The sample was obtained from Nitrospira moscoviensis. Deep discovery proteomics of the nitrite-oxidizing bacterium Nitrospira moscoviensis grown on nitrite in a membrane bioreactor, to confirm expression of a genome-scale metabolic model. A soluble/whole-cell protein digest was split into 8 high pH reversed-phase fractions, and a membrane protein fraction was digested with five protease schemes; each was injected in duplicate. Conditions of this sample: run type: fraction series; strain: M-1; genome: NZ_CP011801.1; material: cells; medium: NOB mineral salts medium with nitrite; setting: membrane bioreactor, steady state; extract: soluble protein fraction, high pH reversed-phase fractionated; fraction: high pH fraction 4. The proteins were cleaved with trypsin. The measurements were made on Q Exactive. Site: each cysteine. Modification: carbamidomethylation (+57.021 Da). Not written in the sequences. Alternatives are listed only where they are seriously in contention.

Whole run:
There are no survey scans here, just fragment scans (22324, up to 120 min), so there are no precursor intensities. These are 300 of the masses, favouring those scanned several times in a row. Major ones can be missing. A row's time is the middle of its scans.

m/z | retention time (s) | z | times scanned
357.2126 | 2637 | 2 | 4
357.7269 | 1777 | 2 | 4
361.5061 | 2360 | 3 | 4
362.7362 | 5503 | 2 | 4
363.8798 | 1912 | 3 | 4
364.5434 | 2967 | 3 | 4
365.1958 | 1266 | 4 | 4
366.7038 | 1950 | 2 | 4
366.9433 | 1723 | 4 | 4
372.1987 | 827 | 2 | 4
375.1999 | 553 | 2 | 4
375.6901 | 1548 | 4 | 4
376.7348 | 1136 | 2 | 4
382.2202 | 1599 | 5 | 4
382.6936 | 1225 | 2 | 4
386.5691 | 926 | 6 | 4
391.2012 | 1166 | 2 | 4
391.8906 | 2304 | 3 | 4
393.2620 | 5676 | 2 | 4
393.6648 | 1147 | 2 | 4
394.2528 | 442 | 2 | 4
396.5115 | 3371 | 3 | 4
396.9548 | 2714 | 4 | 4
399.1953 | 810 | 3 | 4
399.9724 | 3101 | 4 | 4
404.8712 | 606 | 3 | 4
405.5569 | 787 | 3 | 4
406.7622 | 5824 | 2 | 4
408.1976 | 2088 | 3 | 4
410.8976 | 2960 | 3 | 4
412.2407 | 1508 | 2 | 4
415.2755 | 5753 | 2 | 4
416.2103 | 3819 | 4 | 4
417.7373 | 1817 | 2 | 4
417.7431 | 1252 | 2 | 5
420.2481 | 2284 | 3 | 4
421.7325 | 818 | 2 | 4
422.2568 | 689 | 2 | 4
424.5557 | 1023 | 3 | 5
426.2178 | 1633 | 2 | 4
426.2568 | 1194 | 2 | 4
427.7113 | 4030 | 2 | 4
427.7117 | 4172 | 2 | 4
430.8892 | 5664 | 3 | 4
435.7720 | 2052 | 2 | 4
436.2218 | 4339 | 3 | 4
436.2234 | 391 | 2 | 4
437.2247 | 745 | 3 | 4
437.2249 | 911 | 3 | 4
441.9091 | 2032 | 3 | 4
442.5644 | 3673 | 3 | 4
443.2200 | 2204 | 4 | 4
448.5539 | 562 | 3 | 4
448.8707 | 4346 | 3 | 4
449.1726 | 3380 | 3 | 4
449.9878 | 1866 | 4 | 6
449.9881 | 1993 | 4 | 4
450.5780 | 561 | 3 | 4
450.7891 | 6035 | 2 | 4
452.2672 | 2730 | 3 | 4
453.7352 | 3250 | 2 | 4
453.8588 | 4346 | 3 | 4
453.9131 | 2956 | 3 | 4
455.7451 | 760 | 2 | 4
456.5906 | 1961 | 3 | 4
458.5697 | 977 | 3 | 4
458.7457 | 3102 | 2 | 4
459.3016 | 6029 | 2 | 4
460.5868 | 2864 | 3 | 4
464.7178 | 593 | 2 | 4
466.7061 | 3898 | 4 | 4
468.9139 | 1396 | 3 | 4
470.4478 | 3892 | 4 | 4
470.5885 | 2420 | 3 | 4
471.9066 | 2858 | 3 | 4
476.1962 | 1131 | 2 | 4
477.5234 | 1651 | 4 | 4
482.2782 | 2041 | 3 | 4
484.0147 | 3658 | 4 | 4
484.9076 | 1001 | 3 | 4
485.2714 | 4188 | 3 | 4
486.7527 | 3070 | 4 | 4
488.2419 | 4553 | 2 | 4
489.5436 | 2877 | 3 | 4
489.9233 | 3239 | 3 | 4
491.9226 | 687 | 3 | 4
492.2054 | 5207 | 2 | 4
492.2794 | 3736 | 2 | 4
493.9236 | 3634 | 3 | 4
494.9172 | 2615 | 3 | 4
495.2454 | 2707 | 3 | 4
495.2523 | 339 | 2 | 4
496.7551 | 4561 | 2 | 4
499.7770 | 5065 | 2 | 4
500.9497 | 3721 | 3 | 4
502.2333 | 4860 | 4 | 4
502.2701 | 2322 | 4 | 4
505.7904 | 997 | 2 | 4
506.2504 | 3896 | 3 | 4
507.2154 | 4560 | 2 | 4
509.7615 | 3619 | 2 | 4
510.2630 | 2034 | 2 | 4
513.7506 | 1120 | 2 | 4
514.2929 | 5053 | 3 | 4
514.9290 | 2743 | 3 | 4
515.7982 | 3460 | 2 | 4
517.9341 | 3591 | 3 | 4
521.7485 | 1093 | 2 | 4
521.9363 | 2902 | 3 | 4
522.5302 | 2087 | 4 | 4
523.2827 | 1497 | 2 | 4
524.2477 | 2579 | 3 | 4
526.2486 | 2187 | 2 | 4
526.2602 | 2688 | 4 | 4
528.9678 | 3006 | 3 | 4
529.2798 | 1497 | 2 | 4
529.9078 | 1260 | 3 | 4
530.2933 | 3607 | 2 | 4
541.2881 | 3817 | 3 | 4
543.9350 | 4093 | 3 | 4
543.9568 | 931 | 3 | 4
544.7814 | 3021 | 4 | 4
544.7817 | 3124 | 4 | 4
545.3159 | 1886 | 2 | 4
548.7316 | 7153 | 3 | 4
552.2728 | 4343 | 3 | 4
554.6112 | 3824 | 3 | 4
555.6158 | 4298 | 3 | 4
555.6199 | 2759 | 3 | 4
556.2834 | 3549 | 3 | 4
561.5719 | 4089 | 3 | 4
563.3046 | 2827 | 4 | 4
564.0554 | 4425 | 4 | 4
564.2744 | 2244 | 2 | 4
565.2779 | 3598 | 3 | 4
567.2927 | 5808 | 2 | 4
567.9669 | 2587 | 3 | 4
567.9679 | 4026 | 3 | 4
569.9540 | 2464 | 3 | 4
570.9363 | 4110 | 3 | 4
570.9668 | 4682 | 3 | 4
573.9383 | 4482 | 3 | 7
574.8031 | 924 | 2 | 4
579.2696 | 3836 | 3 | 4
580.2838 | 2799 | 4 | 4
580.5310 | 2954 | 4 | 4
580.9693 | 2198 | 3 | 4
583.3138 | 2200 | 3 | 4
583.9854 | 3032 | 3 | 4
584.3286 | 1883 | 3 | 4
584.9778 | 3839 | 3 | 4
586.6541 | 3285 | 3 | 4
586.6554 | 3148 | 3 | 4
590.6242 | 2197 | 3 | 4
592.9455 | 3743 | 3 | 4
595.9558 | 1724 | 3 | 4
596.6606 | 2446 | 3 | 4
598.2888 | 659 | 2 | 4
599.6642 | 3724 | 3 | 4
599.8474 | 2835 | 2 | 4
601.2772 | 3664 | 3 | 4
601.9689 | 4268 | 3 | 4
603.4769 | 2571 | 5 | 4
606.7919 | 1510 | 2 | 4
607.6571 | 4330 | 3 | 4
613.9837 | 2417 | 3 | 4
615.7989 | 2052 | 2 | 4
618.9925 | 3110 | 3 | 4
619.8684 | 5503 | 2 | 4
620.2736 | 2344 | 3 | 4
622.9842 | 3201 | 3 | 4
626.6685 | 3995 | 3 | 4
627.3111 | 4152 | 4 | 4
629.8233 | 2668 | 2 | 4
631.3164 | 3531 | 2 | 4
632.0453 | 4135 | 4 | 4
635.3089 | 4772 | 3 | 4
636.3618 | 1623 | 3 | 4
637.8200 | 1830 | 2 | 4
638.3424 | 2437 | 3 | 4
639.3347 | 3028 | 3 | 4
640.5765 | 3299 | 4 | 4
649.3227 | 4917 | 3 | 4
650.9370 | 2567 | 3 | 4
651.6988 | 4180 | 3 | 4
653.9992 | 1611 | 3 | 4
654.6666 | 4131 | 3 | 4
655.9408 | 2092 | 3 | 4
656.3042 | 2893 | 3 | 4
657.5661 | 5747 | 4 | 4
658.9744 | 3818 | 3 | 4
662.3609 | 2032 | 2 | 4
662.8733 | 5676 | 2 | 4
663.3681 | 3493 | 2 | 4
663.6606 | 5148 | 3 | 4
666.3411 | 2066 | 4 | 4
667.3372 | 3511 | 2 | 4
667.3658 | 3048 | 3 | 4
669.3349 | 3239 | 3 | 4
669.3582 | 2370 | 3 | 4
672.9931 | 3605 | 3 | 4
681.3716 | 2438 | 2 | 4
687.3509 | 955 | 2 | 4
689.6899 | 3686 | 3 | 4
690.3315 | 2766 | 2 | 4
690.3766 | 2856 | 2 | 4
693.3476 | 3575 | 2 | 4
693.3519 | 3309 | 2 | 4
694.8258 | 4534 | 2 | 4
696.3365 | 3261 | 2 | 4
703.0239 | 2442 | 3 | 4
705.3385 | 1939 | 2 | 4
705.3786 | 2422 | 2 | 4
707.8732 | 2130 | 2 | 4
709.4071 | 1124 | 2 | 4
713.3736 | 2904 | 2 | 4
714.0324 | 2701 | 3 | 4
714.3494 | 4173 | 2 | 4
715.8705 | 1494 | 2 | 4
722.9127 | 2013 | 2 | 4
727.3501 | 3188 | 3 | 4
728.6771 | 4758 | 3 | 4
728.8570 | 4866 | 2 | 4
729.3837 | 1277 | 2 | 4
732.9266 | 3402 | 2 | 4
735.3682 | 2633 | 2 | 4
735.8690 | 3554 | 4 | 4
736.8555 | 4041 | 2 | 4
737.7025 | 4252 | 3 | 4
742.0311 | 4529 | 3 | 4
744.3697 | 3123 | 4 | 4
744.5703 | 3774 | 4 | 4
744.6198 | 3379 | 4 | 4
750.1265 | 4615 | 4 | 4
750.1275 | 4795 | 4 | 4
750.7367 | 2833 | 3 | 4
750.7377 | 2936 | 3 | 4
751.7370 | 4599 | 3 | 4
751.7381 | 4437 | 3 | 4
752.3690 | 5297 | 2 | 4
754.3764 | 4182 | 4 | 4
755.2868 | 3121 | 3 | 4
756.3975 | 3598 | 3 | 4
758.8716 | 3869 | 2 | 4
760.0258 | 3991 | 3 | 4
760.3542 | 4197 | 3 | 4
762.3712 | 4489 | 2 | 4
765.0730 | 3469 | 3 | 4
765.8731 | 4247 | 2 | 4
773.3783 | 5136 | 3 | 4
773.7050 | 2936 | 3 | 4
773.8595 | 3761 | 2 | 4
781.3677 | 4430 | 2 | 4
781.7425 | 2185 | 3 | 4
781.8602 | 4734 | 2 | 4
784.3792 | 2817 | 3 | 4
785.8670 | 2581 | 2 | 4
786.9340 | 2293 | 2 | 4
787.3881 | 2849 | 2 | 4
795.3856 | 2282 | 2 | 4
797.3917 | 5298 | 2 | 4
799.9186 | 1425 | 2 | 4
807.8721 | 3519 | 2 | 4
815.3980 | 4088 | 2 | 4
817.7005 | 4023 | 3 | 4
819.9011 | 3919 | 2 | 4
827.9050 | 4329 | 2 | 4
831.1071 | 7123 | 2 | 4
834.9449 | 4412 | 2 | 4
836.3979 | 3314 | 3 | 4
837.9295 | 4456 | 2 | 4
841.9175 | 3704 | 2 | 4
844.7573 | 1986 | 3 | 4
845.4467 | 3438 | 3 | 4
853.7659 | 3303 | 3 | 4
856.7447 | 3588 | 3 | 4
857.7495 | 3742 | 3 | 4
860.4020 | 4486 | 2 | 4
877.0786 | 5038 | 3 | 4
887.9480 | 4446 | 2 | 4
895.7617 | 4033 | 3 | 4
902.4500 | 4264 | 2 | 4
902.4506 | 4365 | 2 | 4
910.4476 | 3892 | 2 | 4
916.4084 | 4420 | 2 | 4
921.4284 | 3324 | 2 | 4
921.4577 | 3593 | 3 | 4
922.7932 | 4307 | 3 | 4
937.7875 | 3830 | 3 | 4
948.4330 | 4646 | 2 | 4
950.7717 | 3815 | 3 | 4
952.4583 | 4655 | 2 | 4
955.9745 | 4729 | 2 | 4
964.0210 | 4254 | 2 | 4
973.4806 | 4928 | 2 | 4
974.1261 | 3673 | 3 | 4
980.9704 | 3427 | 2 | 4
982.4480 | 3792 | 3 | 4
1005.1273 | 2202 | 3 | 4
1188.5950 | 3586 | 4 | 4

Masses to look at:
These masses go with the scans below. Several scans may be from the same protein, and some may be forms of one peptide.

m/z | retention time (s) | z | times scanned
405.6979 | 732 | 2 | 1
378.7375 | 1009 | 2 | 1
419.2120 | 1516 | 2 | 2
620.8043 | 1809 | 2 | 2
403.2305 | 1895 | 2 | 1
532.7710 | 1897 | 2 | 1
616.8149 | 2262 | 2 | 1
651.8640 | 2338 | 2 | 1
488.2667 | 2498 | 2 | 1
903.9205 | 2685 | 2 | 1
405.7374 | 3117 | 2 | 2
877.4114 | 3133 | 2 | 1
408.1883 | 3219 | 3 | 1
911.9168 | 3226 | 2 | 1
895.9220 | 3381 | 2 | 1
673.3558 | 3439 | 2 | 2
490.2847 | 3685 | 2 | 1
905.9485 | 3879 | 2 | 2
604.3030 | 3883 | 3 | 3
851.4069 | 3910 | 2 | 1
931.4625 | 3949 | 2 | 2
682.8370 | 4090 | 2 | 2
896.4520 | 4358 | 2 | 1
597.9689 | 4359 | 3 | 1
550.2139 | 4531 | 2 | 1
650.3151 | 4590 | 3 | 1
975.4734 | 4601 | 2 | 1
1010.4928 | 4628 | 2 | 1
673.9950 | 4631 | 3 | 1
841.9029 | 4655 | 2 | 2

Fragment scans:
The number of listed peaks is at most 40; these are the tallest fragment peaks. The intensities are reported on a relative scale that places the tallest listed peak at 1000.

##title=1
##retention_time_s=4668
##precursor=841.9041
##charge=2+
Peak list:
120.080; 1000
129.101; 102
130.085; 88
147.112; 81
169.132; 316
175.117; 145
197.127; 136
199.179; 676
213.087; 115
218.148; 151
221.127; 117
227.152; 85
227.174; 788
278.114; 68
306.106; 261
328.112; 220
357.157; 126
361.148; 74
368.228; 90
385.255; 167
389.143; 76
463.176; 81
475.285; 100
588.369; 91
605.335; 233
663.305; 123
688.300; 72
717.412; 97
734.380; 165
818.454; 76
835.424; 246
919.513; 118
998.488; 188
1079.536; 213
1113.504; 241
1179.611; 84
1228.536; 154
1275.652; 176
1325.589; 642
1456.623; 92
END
Assignments: y1 175.117, y3 385.255, y5 605.335, y6 734.380, y7 835.424, y8 998.488, y9 1113.504, y10 1228.536, y11 1325.589, y11²⁺ 663.305, y12 1456.623, b2 227.174, y3-NH3 368.228, a2 199.179, PD internal 213.087, PDD internal 328.112
Rank 1: ILMPDDYTEGYPLR [99%]

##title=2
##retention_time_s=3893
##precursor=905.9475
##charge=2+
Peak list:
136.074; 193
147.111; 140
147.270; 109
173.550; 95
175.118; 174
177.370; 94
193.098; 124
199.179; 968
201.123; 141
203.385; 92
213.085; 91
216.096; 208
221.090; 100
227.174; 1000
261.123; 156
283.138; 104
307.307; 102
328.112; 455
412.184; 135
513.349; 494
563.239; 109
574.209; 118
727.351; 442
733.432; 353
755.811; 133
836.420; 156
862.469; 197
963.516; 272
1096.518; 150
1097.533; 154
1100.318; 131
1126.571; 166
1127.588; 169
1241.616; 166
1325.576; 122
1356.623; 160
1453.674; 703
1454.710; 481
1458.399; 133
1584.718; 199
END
Compared with scan 1, the neutral mass is about 128.09 Da heavier. Recurring here: scan 1's b2. Shifted by that mass: scan 1's y3 to 513.349 (y4 here), y5 to 733.432 (y6 here), y6 to 862.469 (y7 here), y7 to 963.516 (y8 here), y8 to 1126.571 (y9 here).
Assignments: y1 147.111, y4 513.349, y6 733.432, y7 862.469, y8 963.516, y9 1126.571, y10 1241.616, y11 1356.623, y12 1453.674, y12²⁺ 727.351, y13 1584.718, b2 227.174, a2 199.179, PD internal 213.085, GY internal 221.090, YP internal 261.123, PDD internal 328.112, immonium Y 136.074
Rank 1: ILMPDDYTEGYPLRK [99%]

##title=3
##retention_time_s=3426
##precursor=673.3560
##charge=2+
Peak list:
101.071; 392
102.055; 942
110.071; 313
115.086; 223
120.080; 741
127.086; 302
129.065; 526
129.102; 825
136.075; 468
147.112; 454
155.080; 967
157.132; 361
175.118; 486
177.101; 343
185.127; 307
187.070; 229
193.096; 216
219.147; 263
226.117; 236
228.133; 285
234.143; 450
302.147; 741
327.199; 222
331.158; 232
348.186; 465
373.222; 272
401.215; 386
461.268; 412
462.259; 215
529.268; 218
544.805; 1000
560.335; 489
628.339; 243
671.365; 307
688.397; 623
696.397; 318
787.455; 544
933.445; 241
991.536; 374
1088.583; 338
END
Assignments: y1 147.112, y2 234.143, y3 348.186, y4 461.268, y5 560.335, y6 688.397, y7 787.455, y9 991.536, y10²⁺ 544.805, b2 129.065, y1-H2O 129.102, y3-NH3 331.158, y6-NH3 671.365, a2 101.071, PGF internal 302.147, VQV internal 327.199, PGFV internal 401.215, PGFVQV internal 628.339, immonium E 102.055, immonium F 120.080
Rank 1: AGEPGFVQVLNSK [99%]

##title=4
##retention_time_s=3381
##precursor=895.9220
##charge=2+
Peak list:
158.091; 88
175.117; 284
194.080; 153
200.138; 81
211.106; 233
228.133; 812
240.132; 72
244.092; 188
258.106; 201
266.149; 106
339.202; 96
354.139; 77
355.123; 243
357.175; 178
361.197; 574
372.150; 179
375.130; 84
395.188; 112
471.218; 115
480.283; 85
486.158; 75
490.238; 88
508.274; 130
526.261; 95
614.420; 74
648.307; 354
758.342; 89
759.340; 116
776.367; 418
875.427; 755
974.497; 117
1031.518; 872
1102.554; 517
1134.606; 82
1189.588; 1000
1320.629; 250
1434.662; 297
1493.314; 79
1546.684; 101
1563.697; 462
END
Assignments: y1 175.117, y2 361.197, y3 490.238, y5 648.307, y6 776.367, y7 875.427, y8 974.497, y9 1031.518, y10 1102.554, y11 1189.588, y12 1320.629, y13 1434.662, y14 1563.697, b2 228.133, b3 357.175, b4 471.218, y1-NH3 158.091, y6-H2O 758.342, y6-NH3 759.340, y14-NH3 1546.684, b2-NH3 211.106, a2 200.138, EN internal 244.092, QE internal 258.106, QEN-H2O internal 354.139, QEN internal 372.150, ENM internal 375.130
Rank 1: VQENMSAGVVQGTEWR [99%]

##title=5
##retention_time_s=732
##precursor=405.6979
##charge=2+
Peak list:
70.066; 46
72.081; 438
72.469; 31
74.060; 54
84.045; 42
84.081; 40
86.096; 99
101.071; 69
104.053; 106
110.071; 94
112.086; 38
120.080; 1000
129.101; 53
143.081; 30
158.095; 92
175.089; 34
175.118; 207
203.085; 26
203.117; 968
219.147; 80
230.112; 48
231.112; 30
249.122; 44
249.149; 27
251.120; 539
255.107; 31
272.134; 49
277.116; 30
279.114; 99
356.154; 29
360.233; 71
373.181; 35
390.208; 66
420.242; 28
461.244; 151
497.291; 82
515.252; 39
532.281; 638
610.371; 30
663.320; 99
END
Assignments: y1 175.118, y3 390.208, y4 461.244, y5 532.281, y6 663.320, b2 279.114, y2-NH3 272.134, y3-NH3 373.181, y5-NH3 515.252, a2 251.120, AA internal 143.081, MA-CO internal 175.089, MA internal 203.085, immonium T 74.060, immonium M 104.053, immonium R-NH3 112.086, immonium F 120.080
Rank 1: FMAATNR [99%]

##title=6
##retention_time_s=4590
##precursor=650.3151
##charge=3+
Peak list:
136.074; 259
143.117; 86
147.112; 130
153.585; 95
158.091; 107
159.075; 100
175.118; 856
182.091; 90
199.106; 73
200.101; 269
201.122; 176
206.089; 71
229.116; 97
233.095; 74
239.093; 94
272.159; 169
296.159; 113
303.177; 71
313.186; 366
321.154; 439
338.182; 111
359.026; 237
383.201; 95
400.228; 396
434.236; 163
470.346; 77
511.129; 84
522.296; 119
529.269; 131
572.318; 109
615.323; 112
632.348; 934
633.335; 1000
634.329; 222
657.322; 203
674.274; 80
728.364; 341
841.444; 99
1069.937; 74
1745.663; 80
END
Assignments: y1 175.118, y3 303.177, y4 400.228, y5 529.269, y6 657.322, y7 728.364, y8 841.444, b2 159.075, b3 272.159, y1-NH3 158.091, y4-NH3 383.201, LAQ internal 313.186
Rank 1: SALITACDEFLAQEPAGR [99%]

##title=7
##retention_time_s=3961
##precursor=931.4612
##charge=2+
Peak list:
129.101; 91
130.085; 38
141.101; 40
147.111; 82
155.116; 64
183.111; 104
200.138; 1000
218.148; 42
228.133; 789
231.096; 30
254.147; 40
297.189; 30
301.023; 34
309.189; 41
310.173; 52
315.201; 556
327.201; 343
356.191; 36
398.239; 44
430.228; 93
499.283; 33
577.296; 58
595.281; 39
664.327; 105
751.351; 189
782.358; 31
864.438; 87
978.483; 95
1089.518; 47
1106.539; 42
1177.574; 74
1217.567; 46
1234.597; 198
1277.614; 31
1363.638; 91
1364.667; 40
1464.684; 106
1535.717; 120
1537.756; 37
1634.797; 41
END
Assignments: y1 147.111, y2 218.148, y3 315.201, y4 430.228, y5 577.296, y6 664.327, y7 751.351, y8 864.438, y9 978.483, y10 1106.539, y11 1177.574, y12 1234.597, y13 1363.638, y14 1464.684, y15 1535.717, y16 1634.797, b2 228.133, b3 327.201, b4 398.239, b5 499.283, y1-H2O 129.101, y1-NH3 130.085, y3-H2O 297.189, y10-NH3 1089.518, y12-NH3 1217.567, b3-H2O 309.189, b3-NH3 310.173, a2 200.138, TE internal 231.096, QNL internal 356.191
Rank 1: NIVATEGAQNLSSFDPAK [99%]

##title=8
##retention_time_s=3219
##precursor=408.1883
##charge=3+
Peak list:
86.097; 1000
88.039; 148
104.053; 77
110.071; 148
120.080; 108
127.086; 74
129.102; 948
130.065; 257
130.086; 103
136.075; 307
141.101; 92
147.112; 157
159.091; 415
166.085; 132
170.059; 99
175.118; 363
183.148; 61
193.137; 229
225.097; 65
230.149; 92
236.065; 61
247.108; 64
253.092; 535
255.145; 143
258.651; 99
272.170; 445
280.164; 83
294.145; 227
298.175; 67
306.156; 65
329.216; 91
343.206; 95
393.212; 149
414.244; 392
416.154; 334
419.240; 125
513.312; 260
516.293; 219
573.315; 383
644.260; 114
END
Assignments: y1 147.112, y2 294.145, y3 393.212, b2 253.092, b3 416.154, b5 644.260, y1-H2O 129.102, y1-NH3 130.086, y2-CH4SO 230.149, y3-CH4SO 329.216, a1 88.039, a2 225.097, VM[+15.9949] internal 247.108, immonium L/I 86.097, immonium M 104.053, immonium H 110.071, immonium Y 136.075, immonium W 159.091
Rank 1: DHYLDWVM[+15.9949]K [99%]

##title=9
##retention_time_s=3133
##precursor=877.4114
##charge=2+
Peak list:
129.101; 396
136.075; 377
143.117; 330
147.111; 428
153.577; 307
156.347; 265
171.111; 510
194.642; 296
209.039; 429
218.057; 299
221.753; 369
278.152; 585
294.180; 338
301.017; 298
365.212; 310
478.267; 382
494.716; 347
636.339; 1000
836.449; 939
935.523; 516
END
Assignments: y1 147.111, y2 278.152, y4 478.267, y6 636.339, y8 836.449, y9 935.523, b2 171.111, y1-H2O 129.101, a2 143.117, GC internal 218.057
Rank 1: VAMGCDGQVTVGTTVMK [90%]

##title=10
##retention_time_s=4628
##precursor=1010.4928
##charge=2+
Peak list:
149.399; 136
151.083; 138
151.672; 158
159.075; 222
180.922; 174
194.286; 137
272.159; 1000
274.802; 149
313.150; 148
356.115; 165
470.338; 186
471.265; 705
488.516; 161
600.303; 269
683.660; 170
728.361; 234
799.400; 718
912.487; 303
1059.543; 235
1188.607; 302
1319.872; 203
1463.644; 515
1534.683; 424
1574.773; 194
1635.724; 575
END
Against scan 6, this peptide measures about 71.05 Da heavier. The peaks in common include that scan's b2 and b3. Moved by the same mass: scan 6's y4 to 471.265 (y5 here), y5 to 600.303 (y6 here), y6 to 728.361 (y7 here), y7 to 799.400 (y8 here), y8 to 912.487 (y9 here).
Assignments: y5 471.265, y6 600.303, y7 728.361, y8 799.400, y9 912.487, y10 1059.543, y11 1188.607, y13 1463.644, y14 1534.683, y15 1635.724, b2 159.075, b3 272.159
Rank 1: SALITACDEFLAQEPAGRA [99%]

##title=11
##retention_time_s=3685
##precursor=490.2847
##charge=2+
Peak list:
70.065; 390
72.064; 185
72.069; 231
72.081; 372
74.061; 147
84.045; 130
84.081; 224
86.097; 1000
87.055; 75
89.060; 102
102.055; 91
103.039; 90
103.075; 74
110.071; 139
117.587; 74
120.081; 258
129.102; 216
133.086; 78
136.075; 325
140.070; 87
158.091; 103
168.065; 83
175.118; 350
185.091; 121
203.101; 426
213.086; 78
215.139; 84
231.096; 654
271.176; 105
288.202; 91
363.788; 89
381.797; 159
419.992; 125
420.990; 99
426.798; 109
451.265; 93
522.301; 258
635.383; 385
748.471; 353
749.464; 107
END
Assignments: y1 175.118, y2 288.202, y3 451.265, y4 522.301, y5 635.383, y6 748.471, b2 231.096, y1-NH3 158.091, y2-NH3 271.176, b2-H2O 213.086, a1 74.061, a2 203.101, immonium E-H2O 84.045, immonium L/I 86.097, immonium E 102.055, immonium Y 136.075
Rank 1: TEILAYLR isolated at M+1 [99%]

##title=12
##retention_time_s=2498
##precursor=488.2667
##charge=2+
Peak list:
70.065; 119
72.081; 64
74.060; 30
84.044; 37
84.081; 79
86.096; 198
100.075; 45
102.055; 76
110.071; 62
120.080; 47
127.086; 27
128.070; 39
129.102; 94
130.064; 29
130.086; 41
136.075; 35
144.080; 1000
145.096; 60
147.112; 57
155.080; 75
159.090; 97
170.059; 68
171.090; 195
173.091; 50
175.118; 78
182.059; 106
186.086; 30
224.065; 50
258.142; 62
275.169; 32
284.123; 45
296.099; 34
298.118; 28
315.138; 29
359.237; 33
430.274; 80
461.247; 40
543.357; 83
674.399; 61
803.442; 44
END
Assignments: y1 175.118, y3 359.237, y4 430.274, y5 543.357, y6 674.399, y7 803.442, b2 173.091, b2-H2O 155.080, b3-H2O 284.123, a2 145.096, immonium T 74.060, immonium E-H2O 84.044, immonium L/I 86.096, immonium E 102.055
Rank 1: ATEMLALAR [99%]

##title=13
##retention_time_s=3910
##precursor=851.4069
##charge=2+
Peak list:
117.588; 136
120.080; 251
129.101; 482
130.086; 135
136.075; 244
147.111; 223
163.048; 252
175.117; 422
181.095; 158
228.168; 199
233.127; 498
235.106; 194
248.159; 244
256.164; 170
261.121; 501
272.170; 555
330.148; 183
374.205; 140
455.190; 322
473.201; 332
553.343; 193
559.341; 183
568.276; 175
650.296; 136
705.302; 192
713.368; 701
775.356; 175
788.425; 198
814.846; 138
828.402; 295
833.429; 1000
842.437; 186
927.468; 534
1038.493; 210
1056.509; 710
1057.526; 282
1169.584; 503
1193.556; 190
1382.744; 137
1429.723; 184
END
Assignments: y1 175.117, y2 272.170, y5 553.343, y6 713.368, y7 828.402, y8 927.468, y9 1056.509, y10 1169.584, y12 1429.723, b7 775.356, y9-H2O 1038.493, PYI internal 374.205, immonium Y 136.075
Rank 1: SANPYIEVDCPAIPR [90%]

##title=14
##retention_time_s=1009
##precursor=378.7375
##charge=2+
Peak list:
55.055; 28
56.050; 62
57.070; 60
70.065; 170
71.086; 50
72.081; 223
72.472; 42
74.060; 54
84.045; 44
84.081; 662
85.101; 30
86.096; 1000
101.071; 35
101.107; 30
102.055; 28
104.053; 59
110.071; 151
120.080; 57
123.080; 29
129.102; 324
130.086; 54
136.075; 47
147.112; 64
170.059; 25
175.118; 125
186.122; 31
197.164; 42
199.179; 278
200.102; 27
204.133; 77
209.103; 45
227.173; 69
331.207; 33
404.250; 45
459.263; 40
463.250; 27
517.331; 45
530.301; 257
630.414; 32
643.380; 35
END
Assignments: y1 175.118, y3 331.207, y4 459.263, y5 530.301, y6 643.380, b2 227.173, a2 199.179, AQ internal 200.102, immonium V 72.081, immonium Q-NH3 84.045, immonium L/I 86.096, immonium Q 101.071
Rank 1: LLAQGVR [99%]

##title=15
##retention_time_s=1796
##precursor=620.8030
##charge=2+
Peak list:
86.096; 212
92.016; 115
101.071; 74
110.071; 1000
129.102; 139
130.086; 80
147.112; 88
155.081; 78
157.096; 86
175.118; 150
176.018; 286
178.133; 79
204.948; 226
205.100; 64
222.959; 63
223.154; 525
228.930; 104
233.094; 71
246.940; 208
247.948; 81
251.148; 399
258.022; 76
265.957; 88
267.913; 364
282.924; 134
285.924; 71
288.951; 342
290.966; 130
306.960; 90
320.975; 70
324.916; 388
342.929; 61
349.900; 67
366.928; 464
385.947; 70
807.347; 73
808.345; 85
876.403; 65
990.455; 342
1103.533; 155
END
Assignments: y1 175.118, y8 990.455, y9 1103.533, b2 251.148, a2 223.154, immonium L/I 86.096, immonium Q 101.071, immonium H 110.071
Rank 1: HLNELMEQAR [90%]

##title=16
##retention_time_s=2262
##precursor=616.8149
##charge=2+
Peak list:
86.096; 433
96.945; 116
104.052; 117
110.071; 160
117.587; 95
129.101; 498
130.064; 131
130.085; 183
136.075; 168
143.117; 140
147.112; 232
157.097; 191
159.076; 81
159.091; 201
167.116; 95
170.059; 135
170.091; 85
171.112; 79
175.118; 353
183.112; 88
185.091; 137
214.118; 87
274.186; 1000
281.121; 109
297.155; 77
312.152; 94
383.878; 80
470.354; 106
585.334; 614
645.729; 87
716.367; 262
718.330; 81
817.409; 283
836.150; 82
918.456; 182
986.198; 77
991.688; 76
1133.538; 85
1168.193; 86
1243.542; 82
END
Assignments: y1 175.118, y2 274.186, y5 585.334, y6 716.367, y7 817.409, y8 918.456, y11 1133.538, b2 157.097, b3 214.118, b4-H2O 297.155, a2 129.101, GT internal 159.076, PVD internal 312.152, immonium M 104.052
Rank 1: VGGTTTMPVDVR [99%]

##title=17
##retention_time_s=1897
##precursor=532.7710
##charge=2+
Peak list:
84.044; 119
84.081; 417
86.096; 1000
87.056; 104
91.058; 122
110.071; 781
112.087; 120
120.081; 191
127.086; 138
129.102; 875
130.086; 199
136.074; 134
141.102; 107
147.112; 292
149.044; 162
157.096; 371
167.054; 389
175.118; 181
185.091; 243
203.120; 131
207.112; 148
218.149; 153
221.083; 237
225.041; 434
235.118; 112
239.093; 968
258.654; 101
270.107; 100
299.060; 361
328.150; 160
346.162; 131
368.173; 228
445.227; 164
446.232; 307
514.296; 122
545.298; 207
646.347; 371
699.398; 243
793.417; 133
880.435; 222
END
Assignments: y1 175.118, y4 446.232, y5 545.298, y6 646.347, y7 793.417, y8 880.435, b2 185.091, a2 157.096, immonium R-NH3 112.087, immonium F 120.081
Rank 1: SPSFTVSPSR [99%]

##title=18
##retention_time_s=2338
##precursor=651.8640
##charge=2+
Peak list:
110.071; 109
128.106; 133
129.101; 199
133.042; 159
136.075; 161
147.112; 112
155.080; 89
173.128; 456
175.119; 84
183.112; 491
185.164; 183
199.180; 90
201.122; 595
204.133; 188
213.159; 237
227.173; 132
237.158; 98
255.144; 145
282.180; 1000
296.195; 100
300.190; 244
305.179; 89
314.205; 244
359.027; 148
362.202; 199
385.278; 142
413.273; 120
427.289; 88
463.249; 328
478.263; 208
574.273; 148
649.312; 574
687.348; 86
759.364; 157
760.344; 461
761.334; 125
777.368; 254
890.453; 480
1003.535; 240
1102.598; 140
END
Assignments: y1 147.112, y2 204.133, y3 305.179, y4 362.202, y5 463.249, y7 649.312, y8 777.368, y9 890.453, y10 1003.535, y11 1102.598, b2 201.122, b3 300.190, b4 413.273, y1-H2O 129.101, y8-H2O 759.364, y8-NH3 760.344, b2-H2O 183.112, b3-H2O 282.180, a2 173.128, a4 385.278, VL-CO internal 185.164, LL-CO internal 199.180, VL internal 213.159, LL internal 227.173, TVL-H2O internal 296.195, TVL internal 314.205, TVLL internal 427.289
Rank 1: VTVLLQGETGTGK [99%]

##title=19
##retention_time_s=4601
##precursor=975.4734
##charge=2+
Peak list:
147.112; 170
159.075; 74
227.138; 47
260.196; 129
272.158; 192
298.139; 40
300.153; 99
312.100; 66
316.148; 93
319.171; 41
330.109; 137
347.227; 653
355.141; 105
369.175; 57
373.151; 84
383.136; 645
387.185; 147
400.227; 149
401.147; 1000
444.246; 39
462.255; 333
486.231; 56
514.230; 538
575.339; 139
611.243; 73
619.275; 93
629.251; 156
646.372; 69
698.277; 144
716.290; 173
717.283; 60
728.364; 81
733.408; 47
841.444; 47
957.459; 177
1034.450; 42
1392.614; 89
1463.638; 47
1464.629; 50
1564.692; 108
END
Assignments: y4 400.227, y7 728.364, y8 841.444, y12 1392.614, y13 1463.638, y14 1564.692, b2 159.075, b3 272.158
Rank 1: SALITACDEFLAQEPAGR isolated at M+1 [90%]

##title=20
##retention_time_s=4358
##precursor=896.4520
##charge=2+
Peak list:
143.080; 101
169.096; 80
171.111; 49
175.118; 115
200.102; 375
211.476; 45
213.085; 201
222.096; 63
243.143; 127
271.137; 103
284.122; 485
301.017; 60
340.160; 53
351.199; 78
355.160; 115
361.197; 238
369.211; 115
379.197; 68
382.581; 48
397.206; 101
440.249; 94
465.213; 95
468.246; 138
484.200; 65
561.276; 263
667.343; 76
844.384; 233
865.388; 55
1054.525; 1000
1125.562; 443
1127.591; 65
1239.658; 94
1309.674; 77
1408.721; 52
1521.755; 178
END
Assignments: y1 175.118, y2 361.197, y4 561.276, y7 844.384, y9 1054.525, y10 1125.562, y12 1309.674, y14 1521.755, b2 143.080, b3 200.102, b4 271.137, b8 667.343, b6-H2O 465.213, a4 243.143, AP internal 169.096, PD internal 213.085, APD internal 284.122, APDA internal 355.160, PDAL internal 397.206, PADAE internal 484.200
Rank 1: AAGAPDALAPIPADAEWR [99%]

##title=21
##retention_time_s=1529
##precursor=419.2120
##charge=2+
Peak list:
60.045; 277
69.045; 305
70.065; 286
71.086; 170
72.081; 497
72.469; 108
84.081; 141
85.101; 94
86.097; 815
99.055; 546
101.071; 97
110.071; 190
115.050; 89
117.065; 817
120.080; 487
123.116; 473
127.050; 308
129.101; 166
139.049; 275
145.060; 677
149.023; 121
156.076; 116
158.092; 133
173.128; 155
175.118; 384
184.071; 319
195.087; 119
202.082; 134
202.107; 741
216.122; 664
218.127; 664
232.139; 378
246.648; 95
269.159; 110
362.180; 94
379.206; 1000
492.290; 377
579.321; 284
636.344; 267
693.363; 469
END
Assignments: y1 175.118, y2 232.139, y3 379.206, y4 492.290, y4²⁺ 246.648, y5 579.321, y6 636.344, y7 693.363, b2 145.060, b3 202.082, y1-NH3 158.092, y3-NH3 362.180, b2-H2O 127.050, b3-H2O 184.071, a2 117.065, GG internal 115.050, immonium S 60.045, immonium L/I 86.097, immonium F 120.080
Rank 1: GSGGSLFGR [99%]

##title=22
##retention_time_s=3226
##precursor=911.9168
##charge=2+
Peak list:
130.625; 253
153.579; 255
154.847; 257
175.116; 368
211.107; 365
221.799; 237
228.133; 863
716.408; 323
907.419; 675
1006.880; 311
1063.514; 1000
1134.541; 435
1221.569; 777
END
Assignments: y1 175.116, y7 907.419, y9 1063.514, y10 1134.541, y11 1221.569, b2 228.133, b2-NH3 211.107
Rank 1: VQENMSAGVVQGTEW[+31.9898]R [35%]; else something unlisted [65%]

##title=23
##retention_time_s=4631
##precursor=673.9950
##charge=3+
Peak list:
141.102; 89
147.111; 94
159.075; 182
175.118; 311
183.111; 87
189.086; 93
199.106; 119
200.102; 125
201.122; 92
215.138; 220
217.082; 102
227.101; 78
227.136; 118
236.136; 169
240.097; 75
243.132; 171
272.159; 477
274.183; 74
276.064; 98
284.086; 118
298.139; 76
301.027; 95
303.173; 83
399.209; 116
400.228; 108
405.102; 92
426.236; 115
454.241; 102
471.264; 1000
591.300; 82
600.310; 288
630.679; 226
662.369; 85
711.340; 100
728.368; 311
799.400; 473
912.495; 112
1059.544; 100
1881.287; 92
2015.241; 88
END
Same neutral mass as scan 10, in a different charge state and at about the same time. Shared peaks include that scan's b2, b3, y5, y6, y7, y8, y9 and y10.
Assignments: y3 303.173, y5 471.264, y5²⁺ 236.136, y6 600.310, y7 728.368, y8 799.400, y9 912.495, y10 1059.544, b2 159.075, b3 272.159, y5-NH3 454.241, y7-NH3 711.340, EP-CO internal 199.106, AQ internal 200.102, IT internal 215.138, EP internal 227.101, CD internal 276.064, EPA internal 298.139, CDE internal 405.102
Rank 1: SALITACDEFLAQEPAGRA [99%]

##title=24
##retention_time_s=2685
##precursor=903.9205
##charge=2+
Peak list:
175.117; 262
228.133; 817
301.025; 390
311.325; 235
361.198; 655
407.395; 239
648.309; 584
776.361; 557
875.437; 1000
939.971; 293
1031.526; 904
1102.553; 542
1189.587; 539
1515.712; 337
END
Relative to scan 4, this peptide measures about 16.00 Da heavier. Recurring here: scan 4's y1, y2, y5, y6, y7, y9, y10 and y11.
Assignments: y1 175.117, y2 361.198, y5 648.309, y6 776.361, y7 875.437, y9 1031.526, y10 1102.553, y11 1189.587, b2 228.133, y14-CH4SO 1515.712
Rank 1: VQENM[+15.9949]SAGVVQGTEWR [99%]

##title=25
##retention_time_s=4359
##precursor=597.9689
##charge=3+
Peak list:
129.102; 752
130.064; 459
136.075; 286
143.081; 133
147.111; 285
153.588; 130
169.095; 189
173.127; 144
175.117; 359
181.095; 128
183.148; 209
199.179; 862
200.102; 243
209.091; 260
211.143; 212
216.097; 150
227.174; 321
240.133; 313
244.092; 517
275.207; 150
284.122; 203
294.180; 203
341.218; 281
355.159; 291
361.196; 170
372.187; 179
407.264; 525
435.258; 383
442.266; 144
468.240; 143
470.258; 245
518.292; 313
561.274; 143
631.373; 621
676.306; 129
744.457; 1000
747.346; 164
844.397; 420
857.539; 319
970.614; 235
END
The same neutral mass as scan 20, at another charge and at about the same time. Shared peaks include that scan's b2, b3, y1, y2, y4 and y7.
Assignments: y1 175.117, y2 361.196, y4 561.274, y5 676.306, y6 747.346, y7 844.397, b2 143.081, b3 200.102
Rank 1: AAGAPDALAPIPADAEWR [90%]

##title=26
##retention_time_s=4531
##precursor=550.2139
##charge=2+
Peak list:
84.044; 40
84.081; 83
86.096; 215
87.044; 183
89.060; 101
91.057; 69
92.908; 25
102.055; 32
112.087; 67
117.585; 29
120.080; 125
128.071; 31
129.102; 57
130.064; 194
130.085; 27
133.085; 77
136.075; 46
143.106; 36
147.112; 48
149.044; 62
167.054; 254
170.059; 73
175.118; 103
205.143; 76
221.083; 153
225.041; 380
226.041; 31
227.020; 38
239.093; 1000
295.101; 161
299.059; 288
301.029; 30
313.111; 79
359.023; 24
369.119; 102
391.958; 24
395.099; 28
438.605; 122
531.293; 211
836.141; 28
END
Assignments: no ion series assigned
Rank 1: no confident match

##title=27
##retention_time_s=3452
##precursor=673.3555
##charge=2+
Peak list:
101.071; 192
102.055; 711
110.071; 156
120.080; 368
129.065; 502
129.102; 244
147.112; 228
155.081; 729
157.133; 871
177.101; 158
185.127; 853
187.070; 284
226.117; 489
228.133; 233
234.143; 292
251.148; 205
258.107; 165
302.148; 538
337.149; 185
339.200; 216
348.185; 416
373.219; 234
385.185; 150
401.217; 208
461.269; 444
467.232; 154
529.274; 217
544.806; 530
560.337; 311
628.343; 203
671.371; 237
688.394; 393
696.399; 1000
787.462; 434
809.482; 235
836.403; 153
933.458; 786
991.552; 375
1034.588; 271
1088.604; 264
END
Same precursor as scan 3 and at about the same time. The peaks in common include scan 3's y2, y3, y4, y5, y6, y7, y9 and y10²⁺.
Assignments: y1 147.112, y2 234.143, y3 348.185, y4 461.269, y5 560.337, y6 688.394, y7 787.462, y9 991.552, y10 1088.604, y10²⁺ 544.806, b2 129.065, b3 258.107, y1-H2O 129.102, y6-NH3 671.371, b4-H2O 337.149, a2 101.071, PGF internal 302.148, PGFV internal 401.217, PGFVQ internal 529.274, PGFVQV internal 628.343, immonium E 102.055, immonium F 120.080
Rank 1: AGEPGFVQVLNSK [99%]

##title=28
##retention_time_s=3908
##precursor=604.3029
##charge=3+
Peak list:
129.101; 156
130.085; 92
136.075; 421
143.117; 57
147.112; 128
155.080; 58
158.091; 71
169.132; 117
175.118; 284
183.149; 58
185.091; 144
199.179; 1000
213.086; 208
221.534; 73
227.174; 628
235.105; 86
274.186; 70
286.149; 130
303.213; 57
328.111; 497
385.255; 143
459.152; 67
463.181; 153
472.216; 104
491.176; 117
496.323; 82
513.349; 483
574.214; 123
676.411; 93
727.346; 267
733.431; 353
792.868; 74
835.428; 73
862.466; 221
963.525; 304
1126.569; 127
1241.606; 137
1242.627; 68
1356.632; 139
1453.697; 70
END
The same neutral mass as scan 2, at another charge and at about the same time. Recurring here: that scan's y6, y7, y8, y9, y10, y11, y12 and y12²⁺.
Assignments: y1 147.112, y2 303.213, y4 513.349, y5 676.411, y6 733.431, y7 862.466, y8 963.525, y9 1126.569, y10 1241.606, y11 1356.632, y12 1453.697, y12²⁺ 727.346, y13²⁺ 792.868, b2 227.174, y1-H2O 129.101, y1-NH3 130.085, y4-NH3 496.323, a2 199.179, PD-CO internal 185.091, PD internal 213.086, PDD internal 328.111, MPDD internal 459.152, PDDY internal 491.176, immonium Y 136.075
Rank 1: ILMPDDYTEGYPLRK [99%]

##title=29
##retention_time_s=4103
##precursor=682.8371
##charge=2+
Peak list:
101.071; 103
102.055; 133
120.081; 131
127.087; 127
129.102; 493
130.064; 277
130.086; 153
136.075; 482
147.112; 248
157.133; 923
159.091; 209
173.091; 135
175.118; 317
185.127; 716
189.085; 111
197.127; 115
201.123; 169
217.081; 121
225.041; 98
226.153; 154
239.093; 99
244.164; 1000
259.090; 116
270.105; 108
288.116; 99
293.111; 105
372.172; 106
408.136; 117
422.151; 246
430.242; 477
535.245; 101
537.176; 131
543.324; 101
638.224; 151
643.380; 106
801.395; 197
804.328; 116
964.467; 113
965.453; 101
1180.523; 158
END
Assignments: y1 147.112, y2 244.164, y3 430.242, y4 543.324, y7 964.467, b2 185.127, y1-H2O 129.102, y1-NH3 130.086, y2-H2O 226.153, b7-H2O 804.328, a2 157.133, AT internal 173.091, TD-CO internal 189.085, TD internal 217.081, EE internal 259.090, ATD-H2O internal 270.105, ATD internal 288.116, YE internal 293.111, EEI internal 372.172, DYE internal 408.136, YEE internal 422.151, DYEE internal 537.176, immonium E 102.055, immonium Y 136.075, immonium W 159.091
Rank 1: IATDYEEIWPK [99%]

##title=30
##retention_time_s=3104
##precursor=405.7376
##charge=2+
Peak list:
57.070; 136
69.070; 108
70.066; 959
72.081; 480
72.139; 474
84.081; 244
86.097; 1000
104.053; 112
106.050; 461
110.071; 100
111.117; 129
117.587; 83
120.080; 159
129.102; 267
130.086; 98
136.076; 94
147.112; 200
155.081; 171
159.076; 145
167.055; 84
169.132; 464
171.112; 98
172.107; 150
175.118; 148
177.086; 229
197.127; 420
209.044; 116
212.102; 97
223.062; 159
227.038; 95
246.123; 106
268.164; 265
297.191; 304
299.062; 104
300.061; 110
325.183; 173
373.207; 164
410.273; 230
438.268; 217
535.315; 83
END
Assignments: y1 106.050, y2 177.086, y4 373.207, b2 171.112, b3 268.164, b4 325.183, b5 438.268, b6 535.315, y2-H2O 159.076, a4 297.191, a5 410.273, GP internal 155.081, PV-CO internal 169.132, PV internal 197.127, GPG internal 212.102, immonium P 70.066, immonium V 72.081, immonium L/I 86.097
Rank 1: LGPGIPVAS [99%]

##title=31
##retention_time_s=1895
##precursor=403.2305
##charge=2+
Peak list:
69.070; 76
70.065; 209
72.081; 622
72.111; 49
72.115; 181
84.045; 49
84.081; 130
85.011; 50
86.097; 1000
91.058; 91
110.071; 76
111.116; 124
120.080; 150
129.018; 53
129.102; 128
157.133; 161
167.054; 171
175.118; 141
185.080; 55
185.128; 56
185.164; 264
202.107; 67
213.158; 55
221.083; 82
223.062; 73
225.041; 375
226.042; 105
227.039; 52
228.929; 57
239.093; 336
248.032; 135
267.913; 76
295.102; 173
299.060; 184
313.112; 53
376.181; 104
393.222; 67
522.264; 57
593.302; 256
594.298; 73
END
Assignments: y1 175.118, y3 393.222, y4 522.264, y5 593.302, b2 213.158, a2 185.164, LA-CO internal 157.133, LA internal 185.128, immonium V 72.081, immonium E-H2O 84.045, immonium L/I 86.097, immonium F 120.080
Rank 1: VLAEAFR [95%]

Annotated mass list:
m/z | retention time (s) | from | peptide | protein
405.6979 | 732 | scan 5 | FMAATNR | atoC
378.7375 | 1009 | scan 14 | LLAQGVR | HyfR-type DNA-binding transcriptional activator (Modular protein) (A0A0K2G7B6)
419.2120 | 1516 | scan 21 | GSGGSLFGR | DUF948 domain-containing protein (A0A0K2GFT8)
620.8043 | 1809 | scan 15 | HLNELMEQAR | DUF948 domain-containing protein (A0A0K2GFT8)
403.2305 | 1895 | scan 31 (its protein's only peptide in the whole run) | VLAEAFR | Arsenite methyltransferase (A0A0K2GH19) (rests on one peptide)
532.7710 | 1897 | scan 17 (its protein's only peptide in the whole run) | SPSFTVSPSR | dnaG (rests on one peptide)
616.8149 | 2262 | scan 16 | VGGTTTMPVDVR | atoC
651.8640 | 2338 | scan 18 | VTVLLQGETGTGK | atoC
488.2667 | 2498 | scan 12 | ATEMLALAR | atoC
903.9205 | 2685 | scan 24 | VQENM[+15.9949]SAGVVQGTEWR | nuoC
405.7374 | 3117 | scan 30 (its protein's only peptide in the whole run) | LGPGIPVAS | EVE domain-containing protein (A0A0K2G9Z4) (rests on one peptide)
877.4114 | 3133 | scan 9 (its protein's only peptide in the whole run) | VAMGCDGQVTVGTTVMK | hslV (rests on one peptide)
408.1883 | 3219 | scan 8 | DHYLDWVM[+15.9949]K | Gamma-glutamylcyclotransferase (A0A0K2GB37)
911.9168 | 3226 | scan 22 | VQENMSAGVVQGTEW[+31.9898]R (only a guess) | nuoC, if the peptide is right
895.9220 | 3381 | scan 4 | VQENMSAGVVQGTEWR | nuoC
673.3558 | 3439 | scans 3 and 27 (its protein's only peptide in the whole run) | AGEPGFVQVLNSK | Pyridoxamine 5'-phosphate oxidase N-terminal domain-containing protein (A0A0K2GBG9) (rests on one peptide)
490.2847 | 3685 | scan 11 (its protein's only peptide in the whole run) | TEILAYLR isolated at M+1 | Haemolysin-type calcium binding-related domain-containing protein (A0A0K2G9D8) (rests on one peptide)
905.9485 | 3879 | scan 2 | ILMPDDYTEGYPLRK | nuoC
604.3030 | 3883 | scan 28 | ILMPDDYTEGYPLRK | nuoC
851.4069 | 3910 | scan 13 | SANPYIEVDCPAIPR | atoC
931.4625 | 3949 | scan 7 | NIVATEGAQNLSSFDPAK | MPN domain-containing protein (A0A0K2GCZ1)
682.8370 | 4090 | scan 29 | IATDYEEIWPK | MPN domain-containing protein (A0A0K2GCZ1)
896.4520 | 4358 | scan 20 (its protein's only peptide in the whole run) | AAGAPDALAPIPADAEWR | mfd (rests on one peptide)
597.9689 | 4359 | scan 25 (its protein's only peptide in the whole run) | AAGAPDALAPIPADAEWR | mfd (rests on one peptide)
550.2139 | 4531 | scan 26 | unknown | -
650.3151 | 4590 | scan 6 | SALITACDEFLAQEPAGR | Uncharacterized protein (A0A0K2GI12)
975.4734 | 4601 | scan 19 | SALITACDEFLAQEPAGR isolated at M+1 | Uncharacterized protein (A0A0K2GI12)
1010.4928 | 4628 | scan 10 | SALITACDEFLAQEPAGRA | Uncharacterized protein (A0A0K2GI12)
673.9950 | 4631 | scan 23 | SALITACDEFLAQEPAGRA | Uncharacterized protein (A0A0K2GI12)
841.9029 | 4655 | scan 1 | ILMPDDYTEGYPLR | nuoC

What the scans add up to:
- Scans 1, 2, 4, 24 and 28: 3 peptides of NADH-quinone oxidoreductase subunit C (nuoC, A0A0K2G6P8). These scans cover residues 8-23 and 130-144 of its 165 residues. Scan 22 may belong here too.
- Scans 5, 12, 13, 16 and 18: 5 peptides of Sigma-54 dependent transcriptional regulator (atoC, A0A0K2GEN3). These scans cover residues 117-125, 166-178, 192-206 and 268-286 of its 470 residues.
- Scans 6, 10, 19 and 23: 2 peptides of Uncharacterized protein (NITMOv2_3875, A0A0K2GI12). These scans cover residues 206-224 of its 224 residues.
- Scans 7 and 29: 2 peptides of MPN domain-containing protein (NITMOv2_2403, A0A0K2GCZ1). These scans cover residues 45-62 and 121-131 of its 169 residues.
- Scans 15 and 21: 2 peptides of DUF948 domain-containing protein (NITMOv2_3431, A0A0K2GFT8). These scans cover residues 60-69 and 98-106 of its 135 residues.